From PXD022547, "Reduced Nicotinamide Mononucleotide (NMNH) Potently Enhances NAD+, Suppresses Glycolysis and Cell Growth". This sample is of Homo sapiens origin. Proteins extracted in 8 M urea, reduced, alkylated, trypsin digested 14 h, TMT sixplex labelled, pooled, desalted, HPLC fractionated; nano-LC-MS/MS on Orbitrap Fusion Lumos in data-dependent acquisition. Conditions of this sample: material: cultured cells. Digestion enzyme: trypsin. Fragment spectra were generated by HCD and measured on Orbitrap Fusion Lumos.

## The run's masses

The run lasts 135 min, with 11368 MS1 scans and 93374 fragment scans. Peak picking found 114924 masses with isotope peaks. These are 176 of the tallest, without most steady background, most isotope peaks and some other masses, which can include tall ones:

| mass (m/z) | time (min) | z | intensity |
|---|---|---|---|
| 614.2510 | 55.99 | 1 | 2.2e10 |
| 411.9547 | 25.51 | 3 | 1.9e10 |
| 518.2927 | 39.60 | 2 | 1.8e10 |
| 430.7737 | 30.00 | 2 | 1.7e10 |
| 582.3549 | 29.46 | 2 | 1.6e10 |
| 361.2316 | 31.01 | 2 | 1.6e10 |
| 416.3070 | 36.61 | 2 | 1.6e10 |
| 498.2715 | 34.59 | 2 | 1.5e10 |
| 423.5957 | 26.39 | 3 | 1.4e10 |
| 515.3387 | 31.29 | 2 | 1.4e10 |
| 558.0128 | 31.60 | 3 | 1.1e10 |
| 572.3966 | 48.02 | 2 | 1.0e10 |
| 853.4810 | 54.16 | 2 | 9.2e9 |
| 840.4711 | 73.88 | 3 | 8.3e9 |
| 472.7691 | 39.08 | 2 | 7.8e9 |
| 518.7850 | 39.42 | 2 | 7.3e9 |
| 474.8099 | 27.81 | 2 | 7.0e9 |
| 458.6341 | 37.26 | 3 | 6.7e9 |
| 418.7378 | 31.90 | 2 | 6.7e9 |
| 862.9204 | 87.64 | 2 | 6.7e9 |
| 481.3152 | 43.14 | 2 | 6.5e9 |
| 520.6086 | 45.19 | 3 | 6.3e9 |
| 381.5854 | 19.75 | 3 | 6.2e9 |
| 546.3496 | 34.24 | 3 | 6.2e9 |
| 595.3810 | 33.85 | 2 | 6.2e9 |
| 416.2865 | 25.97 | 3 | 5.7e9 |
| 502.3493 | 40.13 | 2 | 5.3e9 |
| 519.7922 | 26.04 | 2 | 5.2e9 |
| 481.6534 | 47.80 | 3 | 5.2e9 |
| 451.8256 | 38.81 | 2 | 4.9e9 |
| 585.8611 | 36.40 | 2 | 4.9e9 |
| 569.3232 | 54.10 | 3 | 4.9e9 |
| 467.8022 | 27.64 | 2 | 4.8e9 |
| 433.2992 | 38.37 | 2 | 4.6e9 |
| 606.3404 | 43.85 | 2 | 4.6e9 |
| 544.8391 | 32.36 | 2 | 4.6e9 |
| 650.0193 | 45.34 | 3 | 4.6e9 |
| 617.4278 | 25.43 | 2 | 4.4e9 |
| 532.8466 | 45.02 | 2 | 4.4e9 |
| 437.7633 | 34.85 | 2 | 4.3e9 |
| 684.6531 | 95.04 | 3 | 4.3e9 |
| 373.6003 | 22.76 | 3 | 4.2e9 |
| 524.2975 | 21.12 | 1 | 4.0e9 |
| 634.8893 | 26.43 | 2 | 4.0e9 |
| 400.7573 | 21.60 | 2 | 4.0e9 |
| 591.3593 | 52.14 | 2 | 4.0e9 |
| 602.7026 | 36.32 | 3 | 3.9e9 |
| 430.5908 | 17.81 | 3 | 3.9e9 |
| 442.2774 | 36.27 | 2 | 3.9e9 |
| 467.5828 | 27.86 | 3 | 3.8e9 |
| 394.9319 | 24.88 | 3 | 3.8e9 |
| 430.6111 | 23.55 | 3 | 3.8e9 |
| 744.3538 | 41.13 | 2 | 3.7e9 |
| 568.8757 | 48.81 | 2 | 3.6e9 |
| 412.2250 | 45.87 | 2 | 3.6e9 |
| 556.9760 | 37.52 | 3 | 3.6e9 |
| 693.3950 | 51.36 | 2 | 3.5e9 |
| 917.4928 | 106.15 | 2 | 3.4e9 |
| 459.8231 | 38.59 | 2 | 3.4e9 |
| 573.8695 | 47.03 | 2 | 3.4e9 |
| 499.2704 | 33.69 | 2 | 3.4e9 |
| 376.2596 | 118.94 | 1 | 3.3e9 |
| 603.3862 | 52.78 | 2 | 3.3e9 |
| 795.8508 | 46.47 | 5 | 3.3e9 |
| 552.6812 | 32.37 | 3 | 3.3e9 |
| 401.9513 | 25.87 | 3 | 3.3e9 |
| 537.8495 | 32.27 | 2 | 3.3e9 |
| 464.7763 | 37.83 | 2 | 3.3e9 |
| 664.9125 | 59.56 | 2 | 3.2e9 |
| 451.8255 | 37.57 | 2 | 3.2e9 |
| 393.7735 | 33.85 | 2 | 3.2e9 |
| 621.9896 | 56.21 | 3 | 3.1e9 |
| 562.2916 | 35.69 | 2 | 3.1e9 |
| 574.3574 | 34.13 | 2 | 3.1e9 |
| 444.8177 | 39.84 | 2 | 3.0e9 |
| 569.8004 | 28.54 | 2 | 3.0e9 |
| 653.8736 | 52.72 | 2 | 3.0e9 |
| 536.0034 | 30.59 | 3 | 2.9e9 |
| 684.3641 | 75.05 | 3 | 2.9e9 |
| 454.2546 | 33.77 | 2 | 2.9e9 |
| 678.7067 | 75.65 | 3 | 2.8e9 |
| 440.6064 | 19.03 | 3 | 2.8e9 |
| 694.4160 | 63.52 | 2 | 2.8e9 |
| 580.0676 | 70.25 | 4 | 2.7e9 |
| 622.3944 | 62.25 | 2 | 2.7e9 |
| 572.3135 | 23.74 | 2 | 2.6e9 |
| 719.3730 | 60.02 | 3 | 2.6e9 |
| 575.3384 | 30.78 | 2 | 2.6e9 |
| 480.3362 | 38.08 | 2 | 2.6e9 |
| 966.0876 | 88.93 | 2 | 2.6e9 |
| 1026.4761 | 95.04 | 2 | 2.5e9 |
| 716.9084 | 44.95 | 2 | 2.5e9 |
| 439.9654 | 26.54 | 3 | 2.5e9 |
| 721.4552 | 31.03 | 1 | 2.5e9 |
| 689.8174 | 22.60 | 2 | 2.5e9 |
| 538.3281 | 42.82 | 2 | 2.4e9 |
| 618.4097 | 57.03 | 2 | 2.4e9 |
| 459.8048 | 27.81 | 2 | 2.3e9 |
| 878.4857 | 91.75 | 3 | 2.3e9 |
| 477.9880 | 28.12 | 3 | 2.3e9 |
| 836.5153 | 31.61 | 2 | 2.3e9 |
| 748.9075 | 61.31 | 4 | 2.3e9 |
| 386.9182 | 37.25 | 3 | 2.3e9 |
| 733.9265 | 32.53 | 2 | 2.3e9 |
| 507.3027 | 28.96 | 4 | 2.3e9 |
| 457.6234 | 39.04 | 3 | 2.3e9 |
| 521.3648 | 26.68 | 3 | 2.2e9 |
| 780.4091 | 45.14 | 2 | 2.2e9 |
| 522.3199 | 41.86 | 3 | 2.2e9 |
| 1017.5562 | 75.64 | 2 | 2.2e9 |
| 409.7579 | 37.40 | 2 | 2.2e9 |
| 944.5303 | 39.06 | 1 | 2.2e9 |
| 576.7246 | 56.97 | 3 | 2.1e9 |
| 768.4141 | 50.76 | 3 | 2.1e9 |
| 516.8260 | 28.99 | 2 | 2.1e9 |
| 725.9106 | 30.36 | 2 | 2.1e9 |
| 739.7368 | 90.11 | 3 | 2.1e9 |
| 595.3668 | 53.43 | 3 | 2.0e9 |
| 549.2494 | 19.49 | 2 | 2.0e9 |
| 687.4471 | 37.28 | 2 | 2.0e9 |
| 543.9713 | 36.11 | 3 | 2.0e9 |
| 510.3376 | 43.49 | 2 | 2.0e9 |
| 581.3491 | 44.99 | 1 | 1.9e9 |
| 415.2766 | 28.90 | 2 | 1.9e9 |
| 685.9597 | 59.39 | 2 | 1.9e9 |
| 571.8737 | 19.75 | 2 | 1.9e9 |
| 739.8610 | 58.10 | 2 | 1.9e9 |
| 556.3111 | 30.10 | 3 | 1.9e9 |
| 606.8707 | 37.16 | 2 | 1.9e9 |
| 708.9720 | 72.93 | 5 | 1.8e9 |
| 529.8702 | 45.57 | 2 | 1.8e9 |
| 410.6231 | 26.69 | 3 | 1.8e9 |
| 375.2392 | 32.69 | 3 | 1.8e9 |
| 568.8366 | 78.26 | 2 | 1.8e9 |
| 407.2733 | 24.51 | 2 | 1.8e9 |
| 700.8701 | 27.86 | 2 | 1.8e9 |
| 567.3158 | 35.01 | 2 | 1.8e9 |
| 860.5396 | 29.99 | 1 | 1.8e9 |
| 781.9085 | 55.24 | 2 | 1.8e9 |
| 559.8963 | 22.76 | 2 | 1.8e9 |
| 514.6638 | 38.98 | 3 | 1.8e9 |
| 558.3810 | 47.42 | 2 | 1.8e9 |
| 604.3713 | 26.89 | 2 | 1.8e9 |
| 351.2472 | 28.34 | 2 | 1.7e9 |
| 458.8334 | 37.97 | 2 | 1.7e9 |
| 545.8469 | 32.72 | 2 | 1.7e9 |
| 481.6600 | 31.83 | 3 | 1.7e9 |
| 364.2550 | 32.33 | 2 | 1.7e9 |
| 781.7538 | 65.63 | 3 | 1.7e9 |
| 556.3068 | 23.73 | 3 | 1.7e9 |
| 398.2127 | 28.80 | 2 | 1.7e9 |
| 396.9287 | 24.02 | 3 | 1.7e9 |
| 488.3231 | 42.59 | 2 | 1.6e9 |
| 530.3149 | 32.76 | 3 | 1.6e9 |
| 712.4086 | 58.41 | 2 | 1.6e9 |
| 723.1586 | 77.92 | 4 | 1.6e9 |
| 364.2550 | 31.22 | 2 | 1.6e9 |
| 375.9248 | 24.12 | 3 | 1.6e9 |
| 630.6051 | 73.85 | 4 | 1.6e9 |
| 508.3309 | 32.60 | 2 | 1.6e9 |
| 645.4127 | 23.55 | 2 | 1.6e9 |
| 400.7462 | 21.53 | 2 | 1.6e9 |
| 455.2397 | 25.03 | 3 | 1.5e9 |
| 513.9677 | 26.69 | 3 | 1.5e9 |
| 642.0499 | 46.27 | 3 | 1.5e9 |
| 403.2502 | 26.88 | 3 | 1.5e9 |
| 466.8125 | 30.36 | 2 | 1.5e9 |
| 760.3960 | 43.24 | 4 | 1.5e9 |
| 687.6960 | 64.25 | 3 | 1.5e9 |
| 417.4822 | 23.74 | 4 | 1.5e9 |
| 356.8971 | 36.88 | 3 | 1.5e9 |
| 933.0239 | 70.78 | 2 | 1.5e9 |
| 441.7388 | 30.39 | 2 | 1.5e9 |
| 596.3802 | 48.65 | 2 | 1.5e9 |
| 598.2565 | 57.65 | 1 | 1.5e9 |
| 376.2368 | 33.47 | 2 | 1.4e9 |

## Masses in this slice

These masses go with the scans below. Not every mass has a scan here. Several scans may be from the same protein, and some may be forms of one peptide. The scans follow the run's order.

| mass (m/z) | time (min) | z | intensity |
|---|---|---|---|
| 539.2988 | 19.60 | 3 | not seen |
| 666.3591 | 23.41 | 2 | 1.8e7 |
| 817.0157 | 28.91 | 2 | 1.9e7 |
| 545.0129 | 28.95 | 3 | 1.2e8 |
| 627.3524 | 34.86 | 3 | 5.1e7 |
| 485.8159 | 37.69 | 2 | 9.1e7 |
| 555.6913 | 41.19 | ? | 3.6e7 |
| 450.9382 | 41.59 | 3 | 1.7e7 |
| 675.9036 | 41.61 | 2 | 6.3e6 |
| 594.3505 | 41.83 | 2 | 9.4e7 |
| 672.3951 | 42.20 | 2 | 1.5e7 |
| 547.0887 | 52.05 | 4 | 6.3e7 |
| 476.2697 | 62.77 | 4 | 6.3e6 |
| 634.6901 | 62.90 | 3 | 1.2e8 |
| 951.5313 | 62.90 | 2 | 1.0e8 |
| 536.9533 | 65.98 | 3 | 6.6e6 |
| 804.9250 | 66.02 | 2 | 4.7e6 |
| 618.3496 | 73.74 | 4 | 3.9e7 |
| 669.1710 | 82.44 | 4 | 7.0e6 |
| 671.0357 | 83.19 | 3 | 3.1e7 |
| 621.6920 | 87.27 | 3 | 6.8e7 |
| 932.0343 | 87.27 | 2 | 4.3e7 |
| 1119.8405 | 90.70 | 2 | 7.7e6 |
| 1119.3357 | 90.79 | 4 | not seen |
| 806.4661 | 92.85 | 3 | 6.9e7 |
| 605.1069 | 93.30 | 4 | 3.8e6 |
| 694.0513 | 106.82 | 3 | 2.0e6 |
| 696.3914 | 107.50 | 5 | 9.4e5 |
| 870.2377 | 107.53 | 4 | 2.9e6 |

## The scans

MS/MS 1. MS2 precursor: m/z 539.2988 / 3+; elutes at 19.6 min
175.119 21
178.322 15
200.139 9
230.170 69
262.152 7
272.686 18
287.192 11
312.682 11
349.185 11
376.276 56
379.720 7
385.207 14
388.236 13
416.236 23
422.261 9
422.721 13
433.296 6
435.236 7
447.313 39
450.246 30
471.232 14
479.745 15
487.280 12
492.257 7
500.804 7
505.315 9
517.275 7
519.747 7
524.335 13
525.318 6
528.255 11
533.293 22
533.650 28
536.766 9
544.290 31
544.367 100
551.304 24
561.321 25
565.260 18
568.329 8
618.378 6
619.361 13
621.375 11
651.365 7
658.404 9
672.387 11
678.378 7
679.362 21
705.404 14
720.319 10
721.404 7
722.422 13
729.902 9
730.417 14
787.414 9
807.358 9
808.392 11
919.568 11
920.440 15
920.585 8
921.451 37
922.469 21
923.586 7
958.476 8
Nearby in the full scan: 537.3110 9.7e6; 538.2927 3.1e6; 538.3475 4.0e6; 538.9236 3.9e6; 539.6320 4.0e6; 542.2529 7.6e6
Assigned peaks:
376.276 y1 +K[+229.1629]
447.313 y2 +A
544.367 y3 +P
272.686 y3++
658.404 y4 +N
672.387 b5
787.414 b6 +D
422.721 b7++ +G
958.476 b8 +N
479.745 b8++
536.766 b9++ +N
385.207 b6-H2O++
471.232 b8-NH3++
528.255 b9-NH3++
533.293 parent-H2O+++
230.170 cleaved tag
Putative IDs:
1) ADAGK[+229.1629]DGNNPAK[+229.1629] 0.99
Protein: High mobility group nucleosome-binding domain-containing protein 4 (HMGN4, O00479)

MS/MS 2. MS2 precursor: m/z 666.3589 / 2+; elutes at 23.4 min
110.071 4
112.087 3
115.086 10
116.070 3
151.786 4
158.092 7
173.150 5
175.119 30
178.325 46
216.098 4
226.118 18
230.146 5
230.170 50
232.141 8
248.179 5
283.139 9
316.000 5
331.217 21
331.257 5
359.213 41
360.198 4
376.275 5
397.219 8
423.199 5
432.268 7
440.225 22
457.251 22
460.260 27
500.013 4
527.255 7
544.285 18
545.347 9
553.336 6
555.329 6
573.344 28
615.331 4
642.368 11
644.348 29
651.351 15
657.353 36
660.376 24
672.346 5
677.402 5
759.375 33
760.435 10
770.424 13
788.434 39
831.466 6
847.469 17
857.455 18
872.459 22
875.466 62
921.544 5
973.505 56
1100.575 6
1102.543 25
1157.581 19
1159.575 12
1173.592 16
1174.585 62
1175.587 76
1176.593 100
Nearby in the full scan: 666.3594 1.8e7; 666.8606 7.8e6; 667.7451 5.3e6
Assigned peaks:
175.119 y1 +R
232.141 y2 +G
360.198 y3 +Q
457.251 y4 +P
544.285 y5 +S
672.346 y6 +Q
759.375 y7 +S
872.459 y8 +L
973.505 y9 +T
359.213 b1 +[+229.1629]-E
460.260 b2 +T
573.344 b3 +L
660.376 b4 +S
788.434 b5 +Q
875.466 b6 +S
1100.575 b8 +PQ
158.092 y1-NH3
440.225 y4-NH3
527.255 y5-NH3
555.329 b3-H2O
642.368 b4-H2O
770.424 b5-H2O
857.455 b6-H2O
331.217 a1
432.268 a2
545.347 a3
760.435 a5
847.469 a6
657.353 parent-H2O++
216.098 internal-SQ
226.118 internal-PQ
283.139 internal-PQG
112.087 imm R-NH3
230.170 cleaved tag
Putative IDs:
1) [+229.1629]-ETLSQSPQGR 0.99
Protein: Poly(rC)-binding protein 1 (PCBP1, Q15365)

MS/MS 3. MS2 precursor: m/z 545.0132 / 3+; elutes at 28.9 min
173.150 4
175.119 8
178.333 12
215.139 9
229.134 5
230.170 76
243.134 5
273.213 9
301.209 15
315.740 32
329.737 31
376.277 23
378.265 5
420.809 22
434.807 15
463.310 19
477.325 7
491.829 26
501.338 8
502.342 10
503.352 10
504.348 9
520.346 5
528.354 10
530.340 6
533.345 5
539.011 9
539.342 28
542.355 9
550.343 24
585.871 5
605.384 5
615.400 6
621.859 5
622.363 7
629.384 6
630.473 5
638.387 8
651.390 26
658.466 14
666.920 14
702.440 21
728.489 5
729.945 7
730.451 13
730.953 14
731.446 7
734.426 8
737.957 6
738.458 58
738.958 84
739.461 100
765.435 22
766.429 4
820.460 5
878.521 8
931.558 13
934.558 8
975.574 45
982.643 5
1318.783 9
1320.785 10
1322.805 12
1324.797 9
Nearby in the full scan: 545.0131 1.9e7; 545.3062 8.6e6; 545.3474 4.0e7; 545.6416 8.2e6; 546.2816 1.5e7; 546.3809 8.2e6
Assigned peaks:
376.277 y1 +K[+229.1629]
463.310 y2 +S
550.343 y3 +S
651.390 y4 +T
765.435 y5 +N
878.521 y6 +L
975.574 y7 +P
666.920 y8++ +K[+229.1629]
301.209 b1 +[+229.1629]-A
658.466 b2 +K[+229.1629]
329.737 b2++
378.265 b3++ +P
434.807 b4++ +L
982.643 b5 +N
491.829 b5++
542.355 b6++ +T
585.871 b7++ +S
629.384 b8++ +S
533.345 b6-H2O++
273.213 a1
630.473 a2
539.011 parent-H2O+++
539.342 parent-NH3+++
230.170 cleaved tag
Putative IDs:
1) [+229.1629]-AK[+229.1629]PLNTSSK[+229.1629] 0.99
Protein: 5'-nucleotidase domain-containing protein 1 (NT5DC1, Q5TFE4)

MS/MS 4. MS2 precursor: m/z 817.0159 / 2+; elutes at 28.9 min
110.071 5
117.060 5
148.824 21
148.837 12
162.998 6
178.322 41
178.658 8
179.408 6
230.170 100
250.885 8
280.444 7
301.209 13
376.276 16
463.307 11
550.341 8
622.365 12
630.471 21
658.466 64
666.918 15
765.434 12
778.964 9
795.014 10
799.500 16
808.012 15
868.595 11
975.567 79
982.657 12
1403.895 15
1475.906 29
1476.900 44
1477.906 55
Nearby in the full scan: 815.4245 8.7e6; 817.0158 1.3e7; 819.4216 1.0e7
Same neutral mass as scan 3, in a different charge state and at about the same time. Shared peaks include that scan's b2, b5, y1, y2, y3, y5, y7 and y8++.
Assigned peaks:
376.276 y1 +K[+229.1629]
463.307 y2 +S
550.341 y3 +S
765.434 y5 +NT
975.567 y7 +PL
666.918 y8++ +K[+229.1629]
301.209 b1 +[+229.1629]-A
658.466 b2 +K[+229.1629]
868.595 b4 +PL
982.657 b5 +N
630.471 a2
808.012 parent-H2O++
230.170 cleaved tag
Putative IDs:
1) [+229.1629]-AK[+229.1629]PLNTSSK[+229.1629] 0.99
Protein: 5'-nucleotidase domain-containing protein 1 (NT5DC1, Q5TFE4)

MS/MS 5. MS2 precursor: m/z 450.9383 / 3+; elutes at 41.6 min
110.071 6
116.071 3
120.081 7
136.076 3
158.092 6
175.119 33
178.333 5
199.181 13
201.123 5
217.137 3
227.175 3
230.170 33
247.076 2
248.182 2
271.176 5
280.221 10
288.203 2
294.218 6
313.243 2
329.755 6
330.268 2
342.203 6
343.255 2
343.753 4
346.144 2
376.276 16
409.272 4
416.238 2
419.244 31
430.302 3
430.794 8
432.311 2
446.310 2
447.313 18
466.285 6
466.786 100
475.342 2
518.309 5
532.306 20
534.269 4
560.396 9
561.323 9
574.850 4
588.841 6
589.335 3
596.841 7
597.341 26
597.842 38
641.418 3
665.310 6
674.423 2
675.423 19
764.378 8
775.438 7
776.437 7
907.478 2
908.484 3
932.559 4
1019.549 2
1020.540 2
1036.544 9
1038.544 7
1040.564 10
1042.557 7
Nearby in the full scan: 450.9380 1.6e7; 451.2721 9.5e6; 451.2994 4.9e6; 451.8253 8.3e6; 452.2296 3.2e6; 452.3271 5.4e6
Assigned peaks:
175.119 y1 +R
288.203 y2 +I
419.244 y3 +M
534.269 y4 +D
665.310 y5 +M
764.378 y6 +V
294.218 b1++ +[+229.1629]-K[+229.1629]
343.753 b2++ +V
409.272 b3++ +M
932.559 b4 +D
466.786 b4++
532.306 b5++ +M
158.092 y1-NH3
271.176 y2-NH3
247.076 internal-MD
346.144 internal-VMD
230.170 cleaved tag
Putative IDs:
1) [+229.1629]-K[+229.1629]VMDMIR 0.99
Protein: Vacuolar protein sorting-associated protein 11 homolog (VPS11, Q9H270)

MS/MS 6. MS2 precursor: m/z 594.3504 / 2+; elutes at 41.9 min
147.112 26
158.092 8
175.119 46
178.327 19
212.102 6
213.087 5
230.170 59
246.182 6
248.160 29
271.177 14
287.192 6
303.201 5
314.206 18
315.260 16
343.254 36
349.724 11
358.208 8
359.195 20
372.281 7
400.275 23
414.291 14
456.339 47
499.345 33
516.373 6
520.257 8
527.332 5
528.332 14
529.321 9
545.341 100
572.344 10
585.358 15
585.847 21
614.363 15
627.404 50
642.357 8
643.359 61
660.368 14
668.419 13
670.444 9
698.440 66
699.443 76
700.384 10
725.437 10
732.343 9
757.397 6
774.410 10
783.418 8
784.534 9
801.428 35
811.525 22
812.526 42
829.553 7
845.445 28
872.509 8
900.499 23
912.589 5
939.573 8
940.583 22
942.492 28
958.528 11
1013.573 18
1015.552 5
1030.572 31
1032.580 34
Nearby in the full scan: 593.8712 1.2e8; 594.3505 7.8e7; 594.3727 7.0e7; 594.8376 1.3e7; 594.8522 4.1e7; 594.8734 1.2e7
Assigned peaks:
175.119 y1 +R
545.341 y5
660.368 y6 +N[+0.9840]
774.410 y7 +N
845.445 y8 +A
343.254 b1 +[+229.1629]-L
414.291 b2 +A
528.332 b3 +N
643.359 b4 +N[+0.9840]
700.384 b5 +G
801.428 b6 +T
900.499 b7 +V
1013.573 b8 +L
158.092 y1-NH3
271.177 y2-NH3
527.332 y5-H2O
642.357 y6-H2O
783.418 b6-H2O
315.260 a1
872.509 a7
314.206 internal-TVL
230.170 cleaved tag
Putative IDs:
1) [+229.1629]-LANN[+0.9840]GTVLR 0.99
Protein: 5'-nucleotidase domain-containing protein 1 (NT5DC1, Q5TFE4)

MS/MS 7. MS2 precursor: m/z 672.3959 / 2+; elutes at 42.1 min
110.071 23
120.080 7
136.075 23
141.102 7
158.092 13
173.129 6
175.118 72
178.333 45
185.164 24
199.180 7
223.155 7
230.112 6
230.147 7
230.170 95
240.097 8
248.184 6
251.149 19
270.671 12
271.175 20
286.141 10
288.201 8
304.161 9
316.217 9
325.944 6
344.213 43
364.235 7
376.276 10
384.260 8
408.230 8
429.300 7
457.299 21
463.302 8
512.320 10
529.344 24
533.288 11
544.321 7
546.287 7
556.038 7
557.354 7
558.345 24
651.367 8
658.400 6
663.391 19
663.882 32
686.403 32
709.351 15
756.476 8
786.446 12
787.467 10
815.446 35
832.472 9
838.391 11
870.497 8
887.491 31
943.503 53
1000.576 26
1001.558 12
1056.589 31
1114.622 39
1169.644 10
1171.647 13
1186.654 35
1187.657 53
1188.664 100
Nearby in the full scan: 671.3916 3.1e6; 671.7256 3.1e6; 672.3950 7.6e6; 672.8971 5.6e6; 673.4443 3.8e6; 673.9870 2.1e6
Assigned peaks:
175.118 y1 +R
288.201 y2 +I
529.344 y4 +QL
786.446 y6 +QE
887.491 y7 +T
1000.576 y8 +L
344.213 b1 +[+229.1629]-N
457.299 b2 +L
558.345 b3 +T
686.403 b4 +Q
815.446 b5 +E
943.503 b6 +Q
1056.589 b7 +L
158.092 y1-NH3
271.175 y2-NH3
384.260 y3-NH3
512.320 y4-NH3
316.217 a1
429.300 a2
663.391 parent-H2O++
663.882 parent-NH3++
230.112 internal-TQ
230.170 cleaved tag
Putative IDs:
1) [+229.1629]-NLTQEQLIR 0.99
Protein: Pre-mRNA cleavage complex 2 protein Pcf11 (PCF11, O94913)

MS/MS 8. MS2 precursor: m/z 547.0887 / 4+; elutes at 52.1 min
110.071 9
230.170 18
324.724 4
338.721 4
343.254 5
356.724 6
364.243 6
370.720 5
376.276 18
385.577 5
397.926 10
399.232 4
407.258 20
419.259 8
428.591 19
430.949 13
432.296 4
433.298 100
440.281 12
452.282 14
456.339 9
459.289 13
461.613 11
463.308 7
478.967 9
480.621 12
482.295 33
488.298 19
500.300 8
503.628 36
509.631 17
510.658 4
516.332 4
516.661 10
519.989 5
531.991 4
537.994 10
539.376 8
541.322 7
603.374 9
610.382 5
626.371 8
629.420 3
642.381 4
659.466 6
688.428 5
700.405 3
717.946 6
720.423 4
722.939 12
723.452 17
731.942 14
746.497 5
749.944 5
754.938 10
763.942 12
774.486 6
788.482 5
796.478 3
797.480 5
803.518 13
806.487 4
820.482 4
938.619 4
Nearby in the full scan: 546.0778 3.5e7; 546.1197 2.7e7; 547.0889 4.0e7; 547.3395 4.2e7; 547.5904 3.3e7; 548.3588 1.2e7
Assigned peaks:
376.276 y1 +K[+229.1629]
433.298 y2 +G
659.466 y4 +II
746.497 y5 +S
803.518 y6 +G
723.452 y10++
343.254 b1 +[+229.1629]-L
456.339 b2 +L
603.374 b3 +M[+15.9949]
370.720 b4++ +H
399.232 b5++ +G
385.577 b6+++ +K[+229.1629]
642.381 b7++ +E
428.591 b7+++
461.613 b8+++ +V
720.423 b9++ +G
480.621 b9+++
763.942 b10++ +S
509.631 b10+++
820.482 b11++ +I
539.376 b3-CH4SO
754.938 b10-H2O++
110.071 imm H
230.170 cleaved tag
Putative IDs:
1) [+229.1629]-LLM[+15.9949]HGK[+229.1629]EVGSIIGK[+229.1629] 0.99
Protein: Poly(rC)-binding protein 1 (PCBP1, Q15365) (or a close relative)

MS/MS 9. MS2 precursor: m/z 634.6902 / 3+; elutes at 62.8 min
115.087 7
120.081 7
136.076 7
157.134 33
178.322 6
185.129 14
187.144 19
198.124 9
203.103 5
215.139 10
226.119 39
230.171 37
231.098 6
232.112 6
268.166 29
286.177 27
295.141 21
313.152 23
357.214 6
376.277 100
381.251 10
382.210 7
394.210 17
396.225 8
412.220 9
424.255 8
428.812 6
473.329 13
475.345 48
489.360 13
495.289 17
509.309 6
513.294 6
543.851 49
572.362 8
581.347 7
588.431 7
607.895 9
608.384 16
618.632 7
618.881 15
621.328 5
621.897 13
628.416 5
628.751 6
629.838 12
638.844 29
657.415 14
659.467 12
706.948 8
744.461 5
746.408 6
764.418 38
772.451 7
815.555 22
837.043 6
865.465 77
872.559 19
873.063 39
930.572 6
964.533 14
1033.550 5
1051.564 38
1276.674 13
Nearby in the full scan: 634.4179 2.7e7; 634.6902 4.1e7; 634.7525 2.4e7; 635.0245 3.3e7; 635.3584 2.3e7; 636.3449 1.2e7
Assigned peaks:
376.277 y1 +K[+229.1629]
475.345 y2 +V
764.418 y4 +EC[+57.0215]
865.465 y5 +T
964.533 y6 +V
1051.564 y7 +S
1276.674 y9 +PQ
638.844 y9++
185.129 b2 +AI
286.177 b3 +T
746.408 y4-H2O
1033.550 y7-H2O
629.838 y9-H2O++
268.166 b3-H2O
381.251 b4-H2O
509.309 b6-H2O
608.384 b7-H2O
157.134 a2
187.144 internal-IT-CO
198.124 internal-PQ-CO
203.103 internal-TE-CO
215.139 internal-IT
226.119 internal-PQ
231.098 internal-TE
295.141 internal-PQS-H2O
313.152 internal-PQS
382.210 internal-GVPQ
412.220 internal-VPQS
230.171 cleaved tag
Putative IDs:
1) AITIAGVPQSVTEC[+57.0215]VK[+229.1629] 0.99
Protein: Poly(rC)-binding protein 1 (PCBP1, Q15365)

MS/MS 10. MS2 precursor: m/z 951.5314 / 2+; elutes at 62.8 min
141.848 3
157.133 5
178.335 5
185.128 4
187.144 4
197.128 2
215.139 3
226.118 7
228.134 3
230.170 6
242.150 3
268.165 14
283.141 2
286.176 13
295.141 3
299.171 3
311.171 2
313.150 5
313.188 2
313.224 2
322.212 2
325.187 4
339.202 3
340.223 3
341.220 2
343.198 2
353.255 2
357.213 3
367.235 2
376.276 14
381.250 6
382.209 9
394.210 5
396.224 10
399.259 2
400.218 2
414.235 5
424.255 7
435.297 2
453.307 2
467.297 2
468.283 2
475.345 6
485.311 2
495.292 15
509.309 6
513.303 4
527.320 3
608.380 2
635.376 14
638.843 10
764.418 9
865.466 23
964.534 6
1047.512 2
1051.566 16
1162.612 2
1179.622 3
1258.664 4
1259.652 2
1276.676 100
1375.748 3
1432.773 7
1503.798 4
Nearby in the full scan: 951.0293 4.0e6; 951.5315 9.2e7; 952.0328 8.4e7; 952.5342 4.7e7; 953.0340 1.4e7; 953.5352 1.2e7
The same neutral mass as scan 9, in a different charge state and at about the same time. Recurring here: that scan's y1, y2, y4, y5, y6, y7, y9 and y9++.
Assigned peaks:
376.276 y1 +K[+229.1629]
475.345 y2 +V
635.376 y3 +C[+57.0215]
764.418 y4 +E
865.466 y5 +T
964.534 y6 +V
1051.566 y7 +S
1179.622 y8 +Q
1276.676 y9 +P
638.843 y9++
1375.748 y10 +V
1432.773 y11 +G
1503.798 y12 +A
185.128 b2 +AI
286.176 b3 +T
399.259 b4 +I
527.320 b6 +AG
1258.664 y9-H2O
1259.652 y9-NH3
268.165 b3-H2O
381.250 b4-H2O
509.309 b6-H2O
608.380 b7-H2O
157.133 a2
187.144 internal-IT-CO
197.128 internal-VP
215.139 internal-IT
226.118 internal-PQ
228.134 internal-AGV
242.150 internal-IAG
295.141 internal-PQS-H2O
313.150 internal-PQS
325.187 internal-VPQ
341.220 internal-IAGV
343.198 internal-TIAG
382.209 internal-GVPQ
230.170 cleaved tag
Putative IDs:
1) AITIAGVPQSVTEC[+57.0215]VK[+229.1629] 0.99
Protein: Poly(rC)-binding protein 1 (PCBP1, Q15365)

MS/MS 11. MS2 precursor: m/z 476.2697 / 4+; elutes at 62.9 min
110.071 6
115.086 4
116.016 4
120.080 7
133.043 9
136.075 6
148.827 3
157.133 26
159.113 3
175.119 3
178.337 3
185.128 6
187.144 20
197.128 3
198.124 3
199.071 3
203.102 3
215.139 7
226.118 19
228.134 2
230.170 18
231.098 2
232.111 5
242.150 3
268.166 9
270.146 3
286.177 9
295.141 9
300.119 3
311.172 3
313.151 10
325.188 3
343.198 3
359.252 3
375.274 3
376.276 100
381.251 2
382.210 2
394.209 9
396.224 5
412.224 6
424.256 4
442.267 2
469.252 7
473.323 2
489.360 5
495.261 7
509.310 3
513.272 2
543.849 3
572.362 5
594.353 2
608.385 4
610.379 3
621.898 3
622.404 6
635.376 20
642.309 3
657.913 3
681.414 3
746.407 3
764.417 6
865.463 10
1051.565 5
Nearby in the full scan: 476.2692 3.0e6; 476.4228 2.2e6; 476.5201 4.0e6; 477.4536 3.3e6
The same neutral mass as scan 9, in a different charge state and at about the same time. Recurring here: that scan's b2, b3, y1, y4, y5 and y7.
Assigned peaks:
376.276 y1 +K[+229.1629]
635.376 y3 +C[+57.0215]V
764.417 y4 +E
865.463 y5 +T
1051.565 y7 +SV
185.128 b2 +AI
286.177 b3 +T
359.252 y1-NH3
746.407 y4-H2O
268.166 b3-H2O
381.251 b4-H2O
509.310 b6-H2O
157.133 a2
187.144 internal-IT-CO
197.128 internal-VP
198.124 internal-PQ-CO
203.102 internal-TE-CO
215.139 internal-IT
226.118 internal-PQ
228.134 internal-AGV
231.098 internal-TE
242.150 internal-IAG
295.141 internal-PQS-H2O
313.151 internal-PQS
325.188 internal-VPQ
343.198 internal-TIAG
382.210 internal-GVPQ
642.309 internal-PQSVTE
133.043 imm C(cam)
230.170 cleaved tag
Putative IDs:
1) AITIAGVPQSVTEC[+57.0215]VK[+229.1629] 0.90
Protein: Poly(rC)-binding protein 1 (PCBP1, Q15365)

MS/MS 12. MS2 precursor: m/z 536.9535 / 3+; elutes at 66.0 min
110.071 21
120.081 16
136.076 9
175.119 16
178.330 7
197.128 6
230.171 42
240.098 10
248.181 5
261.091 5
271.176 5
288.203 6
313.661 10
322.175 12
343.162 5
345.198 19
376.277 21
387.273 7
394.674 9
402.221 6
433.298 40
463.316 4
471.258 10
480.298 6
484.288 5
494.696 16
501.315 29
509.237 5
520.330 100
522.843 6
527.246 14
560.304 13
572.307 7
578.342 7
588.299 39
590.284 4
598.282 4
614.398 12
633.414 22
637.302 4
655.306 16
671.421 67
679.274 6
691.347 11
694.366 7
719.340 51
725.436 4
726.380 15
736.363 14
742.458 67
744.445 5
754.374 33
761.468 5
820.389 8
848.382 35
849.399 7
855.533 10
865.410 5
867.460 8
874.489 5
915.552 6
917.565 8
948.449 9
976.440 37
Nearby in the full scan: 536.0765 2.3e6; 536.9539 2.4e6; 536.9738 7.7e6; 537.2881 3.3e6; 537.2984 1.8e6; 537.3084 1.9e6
Assigned peaks:
376.277 y1 +K[+229.1629]
433.298 y2 +G
520.330 y3 +S
633.414 y4 +I
761.468 y5 +Q
345.198 b1 +[+229.1629]-N[+0.9840]
402.221 b2 +G
588.299 b3 +W
719.340 b4 +M
848.382 b5 +E
976.440 b6 +Q
744.445 y5-NH3
560.304 a3
691.347 a4
820.389 a5
948.449 a6
230.171 cleaved tag
Putative IDs:
1) [+229.1629]-N[+0.9840]GWMEQISGK[+229.1629] 0.99
Protein: Heterochromatin protein 1-binding protein 3 (HP1BP3, Q5SSJ5)

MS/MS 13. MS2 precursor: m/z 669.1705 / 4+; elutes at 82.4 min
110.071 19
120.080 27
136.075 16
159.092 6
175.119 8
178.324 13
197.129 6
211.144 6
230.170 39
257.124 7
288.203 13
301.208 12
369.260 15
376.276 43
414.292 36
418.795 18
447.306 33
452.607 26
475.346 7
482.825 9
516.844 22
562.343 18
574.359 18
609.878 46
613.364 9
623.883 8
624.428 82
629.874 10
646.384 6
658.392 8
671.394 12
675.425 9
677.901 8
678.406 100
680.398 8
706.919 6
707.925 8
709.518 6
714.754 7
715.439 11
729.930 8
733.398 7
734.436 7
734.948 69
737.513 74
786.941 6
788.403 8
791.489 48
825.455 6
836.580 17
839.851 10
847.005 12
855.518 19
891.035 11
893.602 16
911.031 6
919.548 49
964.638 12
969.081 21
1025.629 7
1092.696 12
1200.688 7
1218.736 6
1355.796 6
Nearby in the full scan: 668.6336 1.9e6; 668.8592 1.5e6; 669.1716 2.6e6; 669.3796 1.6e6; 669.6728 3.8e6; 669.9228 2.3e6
Assigned peaks:
376.276 y1 +K[+229.1629]
562.343 y3 +GE
675.425 y4 +L
516.844 y5++ +K[+229.1629]
574.359 y6++ +D
1218.736 y7 +A
609.878 y7++
1355.796 y8 +H
678.406 y8++
452.607 y8+++
734.948 y9++ +I
791.489 y10++ +L
855.518 y11++ +Q
891.035 y12++ +A
919.548 y13++ +G
613.364 y13+++
969.081 y14++ +V
646.384 y14+++
1025.629 y15++ +I
301.208 b1 +[+229.1629]-A
414.292 b2 +L
624.428 b4 +PL
737.513 b5 +I
836.580 b6 +V
893.602 b7 +G
964.638 b8 +A
1092.696 b9 +Q
658.392 y4-NH3
847.005 y11-NH3++
911.031 y13-NH3++
709.518 a5
211.144 internal-LP
257.124 internal-GAQ
110.071 imm H
230.170 cleaved tag
Putative IDs:
1) [+229.1629]-ALPLIVGAQLIHADK[+229.1629]LGEK[+229.1629] 0.99
Protein: Heterochromatin protein 1-binding protein 3 (HP1BP3, Q5SSJ5)

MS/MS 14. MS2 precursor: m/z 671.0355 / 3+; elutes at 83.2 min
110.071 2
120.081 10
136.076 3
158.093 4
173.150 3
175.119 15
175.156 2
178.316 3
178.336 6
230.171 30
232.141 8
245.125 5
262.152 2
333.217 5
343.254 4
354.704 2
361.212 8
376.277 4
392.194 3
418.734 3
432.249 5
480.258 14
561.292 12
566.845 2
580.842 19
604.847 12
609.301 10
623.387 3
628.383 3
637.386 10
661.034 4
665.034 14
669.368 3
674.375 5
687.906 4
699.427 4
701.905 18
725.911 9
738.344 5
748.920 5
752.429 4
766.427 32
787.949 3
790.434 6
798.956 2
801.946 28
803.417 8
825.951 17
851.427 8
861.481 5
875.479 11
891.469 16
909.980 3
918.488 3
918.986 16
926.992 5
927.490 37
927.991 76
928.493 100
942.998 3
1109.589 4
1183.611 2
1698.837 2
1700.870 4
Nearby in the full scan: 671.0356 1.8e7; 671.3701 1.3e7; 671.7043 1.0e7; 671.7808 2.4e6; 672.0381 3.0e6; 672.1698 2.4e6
Assigned peaks:
175.119 y1 +R
262.152 y2 +S
480.258 y4 +AF
609.301 y5 +E
738.344 y6 +E
851.427 y7 +L
604.847 y8++ +K[+229.1629]
669.368 y9++ +E
725.911 y10++ +L
790.434 y11++ +E
825.951 y12++ +A
361.212 b1 +[+229.1629]-M
432.249 b2 +A
561.292 b3 +E
674.375 b4 +L
803.417 b5 +E
580.842 b6++ +K[+229.1629]
637.386 b7++ +L
701.905 b8++ +E
766.427 b9++ +E
801.946 b10++ +A
875.479 b11++ +F
158.093 y1-NH3
245.125 y2-NH3
392.194 y3-NH3
628.383 b7-H2O++
333.217 a1
665.034 parent-H2O+++
120.081 imm F
230.171 cleaved tag
Putative IDs:
1) [+229.1629]-MAELEK[+229.1629]LEEAFSR 0.99
Protein: Leucine zipper protein 1 (LUZP1, Q86V48)

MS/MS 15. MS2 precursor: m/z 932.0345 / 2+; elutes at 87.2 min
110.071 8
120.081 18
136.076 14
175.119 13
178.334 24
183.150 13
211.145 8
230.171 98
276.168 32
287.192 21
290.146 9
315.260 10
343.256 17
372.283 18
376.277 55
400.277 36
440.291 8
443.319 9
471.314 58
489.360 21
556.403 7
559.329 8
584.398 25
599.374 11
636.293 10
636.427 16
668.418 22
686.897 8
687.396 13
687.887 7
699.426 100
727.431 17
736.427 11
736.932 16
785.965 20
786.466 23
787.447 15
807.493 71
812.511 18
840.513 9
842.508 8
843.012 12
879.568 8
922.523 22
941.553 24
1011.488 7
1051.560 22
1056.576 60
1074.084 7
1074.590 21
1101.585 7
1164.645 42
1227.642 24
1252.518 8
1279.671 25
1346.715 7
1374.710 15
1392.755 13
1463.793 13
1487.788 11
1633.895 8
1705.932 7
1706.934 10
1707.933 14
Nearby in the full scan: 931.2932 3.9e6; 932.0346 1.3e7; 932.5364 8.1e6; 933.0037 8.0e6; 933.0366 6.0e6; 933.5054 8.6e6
Assigned peaks:
376.277 y1 +K[+229.1629]
489.360 y2 +L
636.427 y3 +F
807.493 y5 +GN
922.523 y6 +D
1051.560 y7 +E
1164.645 y8 +L
1279.671 y9 +D
1392.755 y10 +L
1463.793 y11 +A
287.192 b1 +[+229.1629]-G
400.277 b2 +L
471.314 b3 +A
584.398 b4 +L
699.426 b5 +D
812.511 b6 +L
941.553 b7 +E
1056.576 b8 +D
1227.642 b10 +GN
1374.710 b11 +F
1487.788 b12 +L
372.283 a2
443.319 a3
556.403 a4
1346.715 a11
120.081 imm F
230.171 cleaved tag
Putative IDs:
1) [+229.1629]-GLALDLEDGNFLK[+229.1629] 0.99
Protein: 5'-nucleotidase domain-containing protein 1 (NT5DC1, Q5TFE4)

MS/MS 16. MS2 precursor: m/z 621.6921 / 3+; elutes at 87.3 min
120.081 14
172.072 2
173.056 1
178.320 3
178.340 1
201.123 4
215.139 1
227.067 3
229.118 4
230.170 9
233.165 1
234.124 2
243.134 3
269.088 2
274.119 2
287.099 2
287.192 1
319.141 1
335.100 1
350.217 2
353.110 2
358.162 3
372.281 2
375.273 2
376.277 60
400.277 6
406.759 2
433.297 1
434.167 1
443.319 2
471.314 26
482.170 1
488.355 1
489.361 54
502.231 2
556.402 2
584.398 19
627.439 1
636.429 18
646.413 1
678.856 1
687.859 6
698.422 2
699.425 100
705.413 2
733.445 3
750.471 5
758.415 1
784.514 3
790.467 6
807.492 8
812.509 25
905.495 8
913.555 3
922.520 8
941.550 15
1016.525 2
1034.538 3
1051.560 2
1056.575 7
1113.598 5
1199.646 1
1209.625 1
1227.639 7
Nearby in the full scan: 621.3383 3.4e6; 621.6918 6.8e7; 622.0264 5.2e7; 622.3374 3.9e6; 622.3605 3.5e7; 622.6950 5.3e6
The same neutral mass as scan 15, at another charge and at about the same time. Recurring here: that scan's b8, b10, y1, y2, y3, y5, y6 and y7.
Assigned peaks:
376.277 y1 +K[+229.1629]
489.361 y2 +L
636.429 y3 +F
750.471 y4 +N
807.492 y5 +G
922.520 y6 +D
1051.560 y7 +E
287.192 b1 +[+229.1629]-G
400.277 b2 +L
471.314 b3 +A
584.398 b4 +L
699.425 b5 +D
812.509 b6 +L
941.550 b7 +E
1056.575 b8 +D
1113.598 b9 +G
1227.639 b10 +N
733.445 y4-NH3
790.467 y5-NH3
905.495 y6-NH3
1034.538 y7-NH3
1209.625 b10-H2O
372.281 a2
443.319 a3
556.402 a4
784.514 a6
913.555 a7
1199.646 a10
172.072 internal-GN
173.056 internal-DG
201.123 internal-LD-CO
215.139 internal-LE-CO
229.118 internal-LD
243.134 internal-LE
287.099 internal-DGN
319.141 internal-GNF
358.162 internal-DLE
434.167 internal-DGNF
120.081 imm F
230.170 cleaved tag
Putative IDs:
1) [+229.1629]-GLALDLEDGNFLK[+229.1629] 0.99
Protein: 5'-nucleotidase domain-containing protein 1 (NT5DC1, Q5TFE4)

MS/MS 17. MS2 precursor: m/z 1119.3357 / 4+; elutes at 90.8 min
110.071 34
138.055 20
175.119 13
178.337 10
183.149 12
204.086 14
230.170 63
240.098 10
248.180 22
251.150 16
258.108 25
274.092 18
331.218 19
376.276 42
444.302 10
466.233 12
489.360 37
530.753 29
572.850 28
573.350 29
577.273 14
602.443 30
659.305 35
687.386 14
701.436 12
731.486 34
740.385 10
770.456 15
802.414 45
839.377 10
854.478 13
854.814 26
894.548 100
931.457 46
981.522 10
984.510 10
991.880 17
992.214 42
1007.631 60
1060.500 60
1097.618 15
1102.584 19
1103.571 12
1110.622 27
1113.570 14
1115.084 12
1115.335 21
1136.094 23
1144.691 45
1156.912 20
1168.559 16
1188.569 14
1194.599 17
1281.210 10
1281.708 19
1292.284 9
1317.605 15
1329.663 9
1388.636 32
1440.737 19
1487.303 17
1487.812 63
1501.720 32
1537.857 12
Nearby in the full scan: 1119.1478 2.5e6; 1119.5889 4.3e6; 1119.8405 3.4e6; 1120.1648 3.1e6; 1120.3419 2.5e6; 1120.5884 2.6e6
Assigned peaks:
376.276 y1 +K[+229.1629]
489.360 y2 +L
602.443 y3 +L
731.486 y4 +E
894.548 y5 +Y
1007.631 y6 +L
1144.691 y7 +H
572.850 y7++
1102.584 y17++
1281.210 y18++ +K[+229.1629]
854.478 y18+++
1487.303 y22++
991.880 y22+++
331.218 b1 +[+229.1629]-T
444.302 b2 +L
573.350 b3 +E
687.386 b4 +N
802.414 b5 +D
931.457 b6 +E
1060.500 b7 +E
1317.605 b9 +QE
1388.636 b10 +A
1501.720 b11 +L
1136.094 b16++
1115.084 parent-NH3++++
240.098 internal-EQ-H2O
251.150 internal-HL
258.108 internal-EQ
770.456 internal-PSLDK[+229.1629]
110.071 imm H
230.170 cleaved tag
854.814 y18+++ M+1
992.214 y22+++ M+1
1115.335 parent-NH3++++ M+1
1281.708 y18++ M+1
Putative IDs:
1) [+229.1629]-TLENDEEQEALPSLDK[+229.1629]PGWYSQGNAVHLYELLK[+229.1629] 0.99
Protein: 5'-nucleotidase domain-containing protein 1 (NT5DC1, Q5TFE4)

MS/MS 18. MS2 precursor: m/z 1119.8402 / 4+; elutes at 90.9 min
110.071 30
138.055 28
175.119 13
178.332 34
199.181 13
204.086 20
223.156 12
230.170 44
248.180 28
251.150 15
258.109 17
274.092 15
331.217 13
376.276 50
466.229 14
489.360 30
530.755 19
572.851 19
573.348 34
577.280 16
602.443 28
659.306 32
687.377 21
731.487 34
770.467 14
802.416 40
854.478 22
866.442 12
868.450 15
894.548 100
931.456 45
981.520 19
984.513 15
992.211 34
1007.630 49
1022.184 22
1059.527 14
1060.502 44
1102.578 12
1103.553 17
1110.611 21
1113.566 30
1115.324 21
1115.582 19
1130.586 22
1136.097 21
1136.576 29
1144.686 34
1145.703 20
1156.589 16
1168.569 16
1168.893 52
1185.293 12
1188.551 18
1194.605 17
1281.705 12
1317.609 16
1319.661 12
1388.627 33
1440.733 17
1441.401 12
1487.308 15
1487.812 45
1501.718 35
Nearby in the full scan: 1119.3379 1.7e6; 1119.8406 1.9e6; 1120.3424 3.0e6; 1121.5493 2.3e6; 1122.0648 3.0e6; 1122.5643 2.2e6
Assigned peaks:
376.276 y1 +K[+229.1629]
489.360 y2 +L
602.443 y3 +L
731.487 y4 +E
894.548 y5 +Y
1007.630 y6 +L
1144.686 y7 +H
572.851 y7++
1102.578 y17++
854.478 y18+++ +K[+229.1629]
1487.308 y22++
331.217 b1 +[+229.1629]-T
573.348 b3 +LE
687.377 b4 +N
802.416 b5 +D
931.456 b6 +E
1060.502 b7 +E
1188.551 b8 +Q
1317.609 b9 +E
1388.627 b10 +A
1501.718 b11 +L
1136.097 b16++
1156.589 b27+++
223.156 internal-HL-CO
251.150 internal-HL
258.109 internal-EQ
110.071 imm H
230.170 cleaved tag
1487.812 y22++ M+1
Putative IDs:
1) [+229.1629]-TLENDEEQEALPSLDK[+229.1629]PGWYSQGNAVHLYELLK[+229.1629] picked at isotope +2 0.90
2) [+229.1629]-TLENDEEQEALPSLDK[+229.1629]PGWYSQGN[+0.9840]AVHLYELLK[+229.1629] picked at isotope +1 0.05
Protein: 5'-nucleotidase domain-containing protein 1 (NT5DC1, Q5TFE4)

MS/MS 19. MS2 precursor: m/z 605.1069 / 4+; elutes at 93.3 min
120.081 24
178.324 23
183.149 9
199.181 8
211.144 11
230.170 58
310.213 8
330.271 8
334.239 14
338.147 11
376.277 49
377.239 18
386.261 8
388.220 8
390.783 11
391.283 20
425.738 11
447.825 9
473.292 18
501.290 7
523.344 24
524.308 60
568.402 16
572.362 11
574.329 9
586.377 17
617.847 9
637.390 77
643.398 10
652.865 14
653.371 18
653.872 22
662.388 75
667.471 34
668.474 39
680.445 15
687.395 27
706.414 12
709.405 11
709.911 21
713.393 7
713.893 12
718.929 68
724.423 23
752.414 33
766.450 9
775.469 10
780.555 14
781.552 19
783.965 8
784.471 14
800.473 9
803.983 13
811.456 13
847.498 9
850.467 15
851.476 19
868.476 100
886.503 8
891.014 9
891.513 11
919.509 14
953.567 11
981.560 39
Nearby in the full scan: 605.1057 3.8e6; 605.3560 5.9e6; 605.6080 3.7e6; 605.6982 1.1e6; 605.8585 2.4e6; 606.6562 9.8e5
Assigned peaks:
376.277 y1 +K[+229.1629]
523.344 y2 +F
752.414 y4 +DN
851.476 y5 +V
662.388 y7++ +DK[+229.1629]
718.929 y8++ +I
775.469 y9++ +L
803.983 y10++ +G
847.498 y11++ +S
377.239 b1 +[+229.1629]-F
524.308 b2 +F
637.390 b3 +L
724.423 b4 +S
811.456 b5 +S
868.476 b6 +G
981.560 b7 +L
783.965 b10++ +IDK[+229.1629]
891.014 b12++ +VD
653.872 y7-NH3++
706.414 b4-H2O
850.467 b6-H2O
953.567 a7
473.292 internal-DK[+229.1629]
572.362 internal-DK[+229.1629]V
586.377 internal-IDK[+229.1629]
120.081 imm F
230.170 cleaved tag
784.471 b10++ M+1
891.513 b12++ M+1
Putative IDs:
1) [+229.1629]-FFLSSGLIDK[+229.1629]VDNFK[+229.1629] 0.99
Protein: Transmembrane protein 43 (TMEM43, Q9BTV4)

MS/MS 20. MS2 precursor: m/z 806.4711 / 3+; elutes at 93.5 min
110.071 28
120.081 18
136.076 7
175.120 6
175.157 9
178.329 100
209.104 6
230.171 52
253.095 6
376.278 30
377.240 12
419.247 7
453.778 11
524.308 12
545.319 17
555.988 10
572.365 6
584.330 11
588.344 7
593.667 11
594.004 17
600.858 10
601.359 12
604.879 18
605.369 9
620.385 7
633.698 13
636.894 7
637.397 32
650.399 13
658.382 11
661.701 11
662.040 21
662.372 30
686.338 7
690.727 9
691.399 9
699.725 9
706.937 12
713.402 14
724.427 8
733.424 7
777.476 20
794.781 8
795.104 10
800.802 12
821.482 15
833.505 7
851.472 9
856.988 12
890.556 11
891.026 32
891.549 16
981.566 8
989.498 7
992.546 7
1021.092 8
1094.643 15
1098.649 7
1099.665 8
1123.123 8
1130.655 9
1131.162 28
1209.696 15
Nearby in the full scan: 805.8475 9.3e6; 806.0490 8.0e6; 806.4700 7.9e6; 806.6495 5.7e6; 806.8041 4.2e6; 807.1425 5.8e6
Same neutral mass as scan 19, at another charge and at about the same time. The peaks in common include scan 19's b1, b2, b3, b4, b7, b12++, y1 and y5.
Assigned peaks:
376.278 y1 +K[+229.1629]
851.472 y5
604.879 y6++ +K[+229.1629]
1021.092 y14++
377.240 b1 +[+229.1629]-F
524.308 b2 +F
637.397 b3 +L
724.427 b4 +S
981.566 b7 +SGL
1094.643 b8 +I
1209.696 b9 +D
833.505 b11++ +K[+229.1629]V
891.026 b12++ +D
800.802 parent-NH3+++
572.365 internal-DK[+229.1629]V
120.081 imm F
230.171 cleaved tag
Putative IDs:
1) [+229.1629]-FFLSSGLIDK[+229.1629]VDNFK[+229.1629] 0.99
Protein: Transmembrane protein 43 (TMEM43, Q9BTV4)

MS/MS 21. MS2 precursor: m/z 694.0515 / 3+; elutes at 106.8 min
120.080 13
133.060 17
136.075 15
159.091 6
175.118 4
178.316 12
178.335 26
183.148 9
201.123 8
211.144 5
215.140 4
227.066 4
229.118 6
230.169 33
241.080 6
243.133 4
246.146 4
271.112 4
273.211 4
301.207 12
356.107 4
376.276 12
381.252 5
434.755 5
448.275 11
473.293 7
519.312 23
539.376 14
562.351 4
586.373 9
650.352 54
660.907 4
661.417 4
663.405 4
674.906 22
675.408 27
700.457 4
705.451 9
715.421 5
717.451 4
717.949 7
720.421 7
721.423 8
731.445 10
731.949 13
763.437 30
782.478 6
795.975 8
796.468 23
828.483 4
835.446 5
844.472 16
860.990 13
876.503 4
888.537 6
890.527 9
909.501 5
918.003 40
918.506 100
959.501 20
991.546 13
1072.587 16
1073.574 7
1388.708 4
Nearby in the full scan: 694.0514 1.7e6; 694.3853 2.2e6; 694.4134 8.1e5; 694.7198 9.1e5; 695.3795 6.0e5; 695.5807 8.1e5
Assigned peaks:
133.060 y1 +N
246.146 y2 +I
301.207 b1 +[+229.1629]-A
448.275 b2 +F
519.312 b3 +A
650.352 b4 +M
763.437 b5 +I
991.546 b7 +ID
674.906 b8++ +K[+229.1629]
731.445 b9++ +L
795.975 b10++ +E
918.003 b12++ +ED
229.118 y2-NH3
273.211 a1
586.373 internal-IDK[+229.1629]
715.421 internal-DK[+229.1629]LE
120.080 imm F
230.169 cleaved tag
675.408 b8++ M+1
731.949 b9++ M+1
Putative IDs:
1) [+229.1629]-AFAMIIDK[+229.1629]LEEDIN 0.99
Protein: Poly(rC)-binding protein 1 (PCBP1, Q15365)

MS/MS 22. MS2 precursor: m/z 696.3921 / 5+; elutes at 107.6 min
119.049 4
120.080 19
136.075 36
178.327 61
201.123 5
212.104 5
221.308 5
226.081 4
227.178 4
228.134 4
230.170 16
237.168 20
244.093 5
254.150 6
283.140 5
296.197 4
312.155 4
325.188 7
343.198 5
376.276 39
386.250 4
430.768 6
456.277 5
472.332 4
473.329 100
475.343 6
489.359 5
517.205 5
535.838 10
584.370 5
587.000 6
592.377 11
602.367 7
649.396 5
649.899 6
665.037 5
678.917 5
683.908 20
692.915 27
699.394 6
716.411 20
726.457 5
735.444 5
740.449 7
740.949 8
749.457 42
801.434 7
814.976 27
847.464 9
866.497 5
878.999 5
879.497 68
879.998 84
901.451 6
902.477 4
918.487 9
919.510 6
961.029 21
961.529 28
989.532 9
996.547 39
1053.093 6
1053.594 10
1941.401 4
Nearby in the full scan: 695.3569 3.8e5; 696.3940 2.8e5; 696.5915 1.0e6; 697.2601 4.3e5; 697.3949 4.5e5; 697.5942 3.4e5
Assigned peaks:
376.276 y1 +K[+229.1629]
473.329 y2 +P
237.168 y2++
602.367 y3 +E
716.411 y4 +N
847.464 y5 +M
918.487 y6 +A
989.532 y7 +A
430.768 b4++
535.838 b6++ +PL
592.377 b7++ +L
649.396 b9++ +GG
692.915 b10++ +S
749.457 b11++ +L
814.976 b12++ +M
879.497 b13++ +E
961.029 b14++ +Y
996.547 b15++ +A
1053.093 b16++ +I
699.394 y4-NH3
683.908 b10-H2O++
740.449 b11-H2O++
740.949 b11-NH3++
201.123 internal-SL
226.081 internal-NE-H2O
227.178 internal-LL
228.134 internal-LGG
244.093 internal-NE
343.198 internal-SAIA
136.075 imm Y
230.170 cleaved tag
649.899 b9++ M+1
879.998 b13++ M+1
961.529 b14++ M+1
1053.594 b16++ M+1
Putative IDs:
1) [+229.1629]-SGEK[+229.1629]PLLGGSLMEYAILSAIAAMNEPK[+229.1629] 0.99
Protein: Heterochromatin protein 1-binding protein 3 (HP1BP3, Q5SSJ5)

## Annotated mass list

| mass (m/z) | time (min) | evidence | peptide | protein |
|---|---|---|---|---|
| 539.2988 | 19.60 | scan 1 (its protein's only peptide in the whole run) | ADAGK[+229.1629]DGNNPAK[+229.1629] | HMGN4 (rests on one peptide) |
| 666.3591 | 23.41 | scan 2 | [+229.1629]-ETLSQSPQGR | PCBP1 |
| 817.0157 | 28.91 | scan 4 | [+229.1629]-AK[+229.1629]PLNTSSK[+229.1629] | NT5DC1 |
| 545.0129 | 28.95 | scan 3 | [+229.1629]-AK[+229.1629]PLNTSSK[+229.1629] | NT5DC1 |
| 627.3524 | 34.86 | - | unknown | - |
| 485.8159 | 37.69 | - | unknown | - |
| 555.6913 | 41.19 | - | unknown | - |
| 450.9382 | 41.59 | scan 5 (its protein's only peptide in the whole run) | [+229.1629]-K[+229.1629]VMDMIR | VPS11 (rests on one peptide) |
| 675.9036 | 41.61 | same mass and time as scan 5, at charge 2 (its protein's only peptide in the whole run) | [+229.1629]-K[+229.1629]VMDMIR | VPS11 (rests on one peptide) |
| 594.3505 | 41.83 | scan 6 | [+229.1629]-LANN[+0.9840]GTVLR | NT5DC1 |
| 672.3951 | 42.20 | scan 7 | [+229.1629]-NLTQEQLIR | PCF11 |
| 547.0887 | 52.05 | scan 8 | [+229.1629]-LLM[+15.9949]HGK[+229.1629]EVGSIIGK[+229.1629] | PCBP1 (or a close relative) |
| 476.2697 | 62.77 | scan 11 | AITIAGVPQSVTEC[+57.0215]VK[+229.1629] | PCBP1 |
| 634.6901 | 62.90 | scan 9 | AITIAGVPQSVTEC[+57.0215]VK[+229.1629] | PCBP1 |
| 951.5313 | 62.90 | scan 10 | AITIAGVPQSVTEC[+57.0215]VK[+229.1629] | PCBP1 |
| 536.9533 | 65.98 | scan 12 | [+229.1629]-N[+0.9840]GWMEQISGK[+229.1629] | HP1BP3 |
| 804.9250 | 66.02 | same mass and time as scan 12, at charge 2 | [+229.1629]-N[+0.9840]GWMEQISGK[+229.1629] | HP1BP3 |
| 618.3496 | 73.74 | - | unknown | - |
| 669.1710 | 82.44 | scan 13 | [+229.1629]-ALPLIVGAQLIHADK[+229.1629]LGEK[+229.1629] | HP1BP3 |
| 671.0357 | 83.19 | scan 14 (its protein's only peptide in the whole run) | [+229.1629]-MAELEK[+229.1629]LEEAFSR | LUZP1 (rests on one peptide) |
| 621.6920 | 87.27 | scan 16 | [+229.1629]-GLALDLEDGNFLK[+229.1629] | NT5DC1 |
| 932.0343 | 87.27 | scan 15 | [+229.1629]-GLALDLEDGNFLK[+229.1629] | NT5DC1 |
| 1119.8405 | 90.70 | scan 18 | [+229.1629]-TLENDEEQEALPSLDK[+229.1629]PGWYSQGNAVHLYELLK[+229.1629] picked at isotope +2 | NT5DC1 |
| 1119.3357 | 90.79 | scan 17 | [+229.1629]-TLENDEEQEALPSLDK[+229.1629]PGWYSQGNAVHLYELLK[+229.1629] | NT5DC1 |
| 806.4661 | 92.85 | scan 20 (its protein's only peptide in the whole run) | [+229.1629]-FFLSSGLIDK[+229.1629]VDNFK[+229.1629] | TMEM43 (rests on one peptide) |
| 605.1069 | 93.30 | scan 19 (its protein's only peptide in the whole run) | [+229.1629]-FFLSSGLIDK[+229.1629]VDNFK[+229.1629] | TMEM43 (rests on one peptide) |
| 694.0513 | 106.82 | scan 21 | [+229.1629]-AFAMIIDK[+229.1629]LEEDIN | PCBP1 |
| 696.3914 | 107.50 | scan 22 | [+229.1629]-SGEK[+229.1629]PLLGGSLMEYAILSAIAAMNEPK[+229.1629] | HP1BP3 |
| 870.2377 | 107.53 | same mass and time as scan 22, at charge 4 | [+229.1629]-SGEK[+229.1629]PLLGGSLMEYAILSAIAAMNEPK[+229.1629] | HP1BP3 |

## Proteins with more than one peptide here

- Scans 2, 8, 9, 10, 11 and 21: 4 peptides of Poly(rC)-binding protein 1 (PCBP1, Q15365). These scans cover residues 18-31, 71-84, 145-160 and 168-177 of its 356 residues. 1 of the peptides could also come from a close relative.
- Scans 3, 4, 6, 15, 16, 17 and 18: 4 peptides of 5'-nucleotidase domain-containing protein 1 (NT5DC1, Q5TFE4). These scans cover residues 65-86, 266-298 and 365-373 of its 455 residues.
- Scans 12, 13 and 22: 3 peptides of Heterochromatin protein 1-binding protein 3 (HP1BP3, Q5SSJ5). These scans cover residues 15-33, 331-357 and 394-403 of its 553 residues.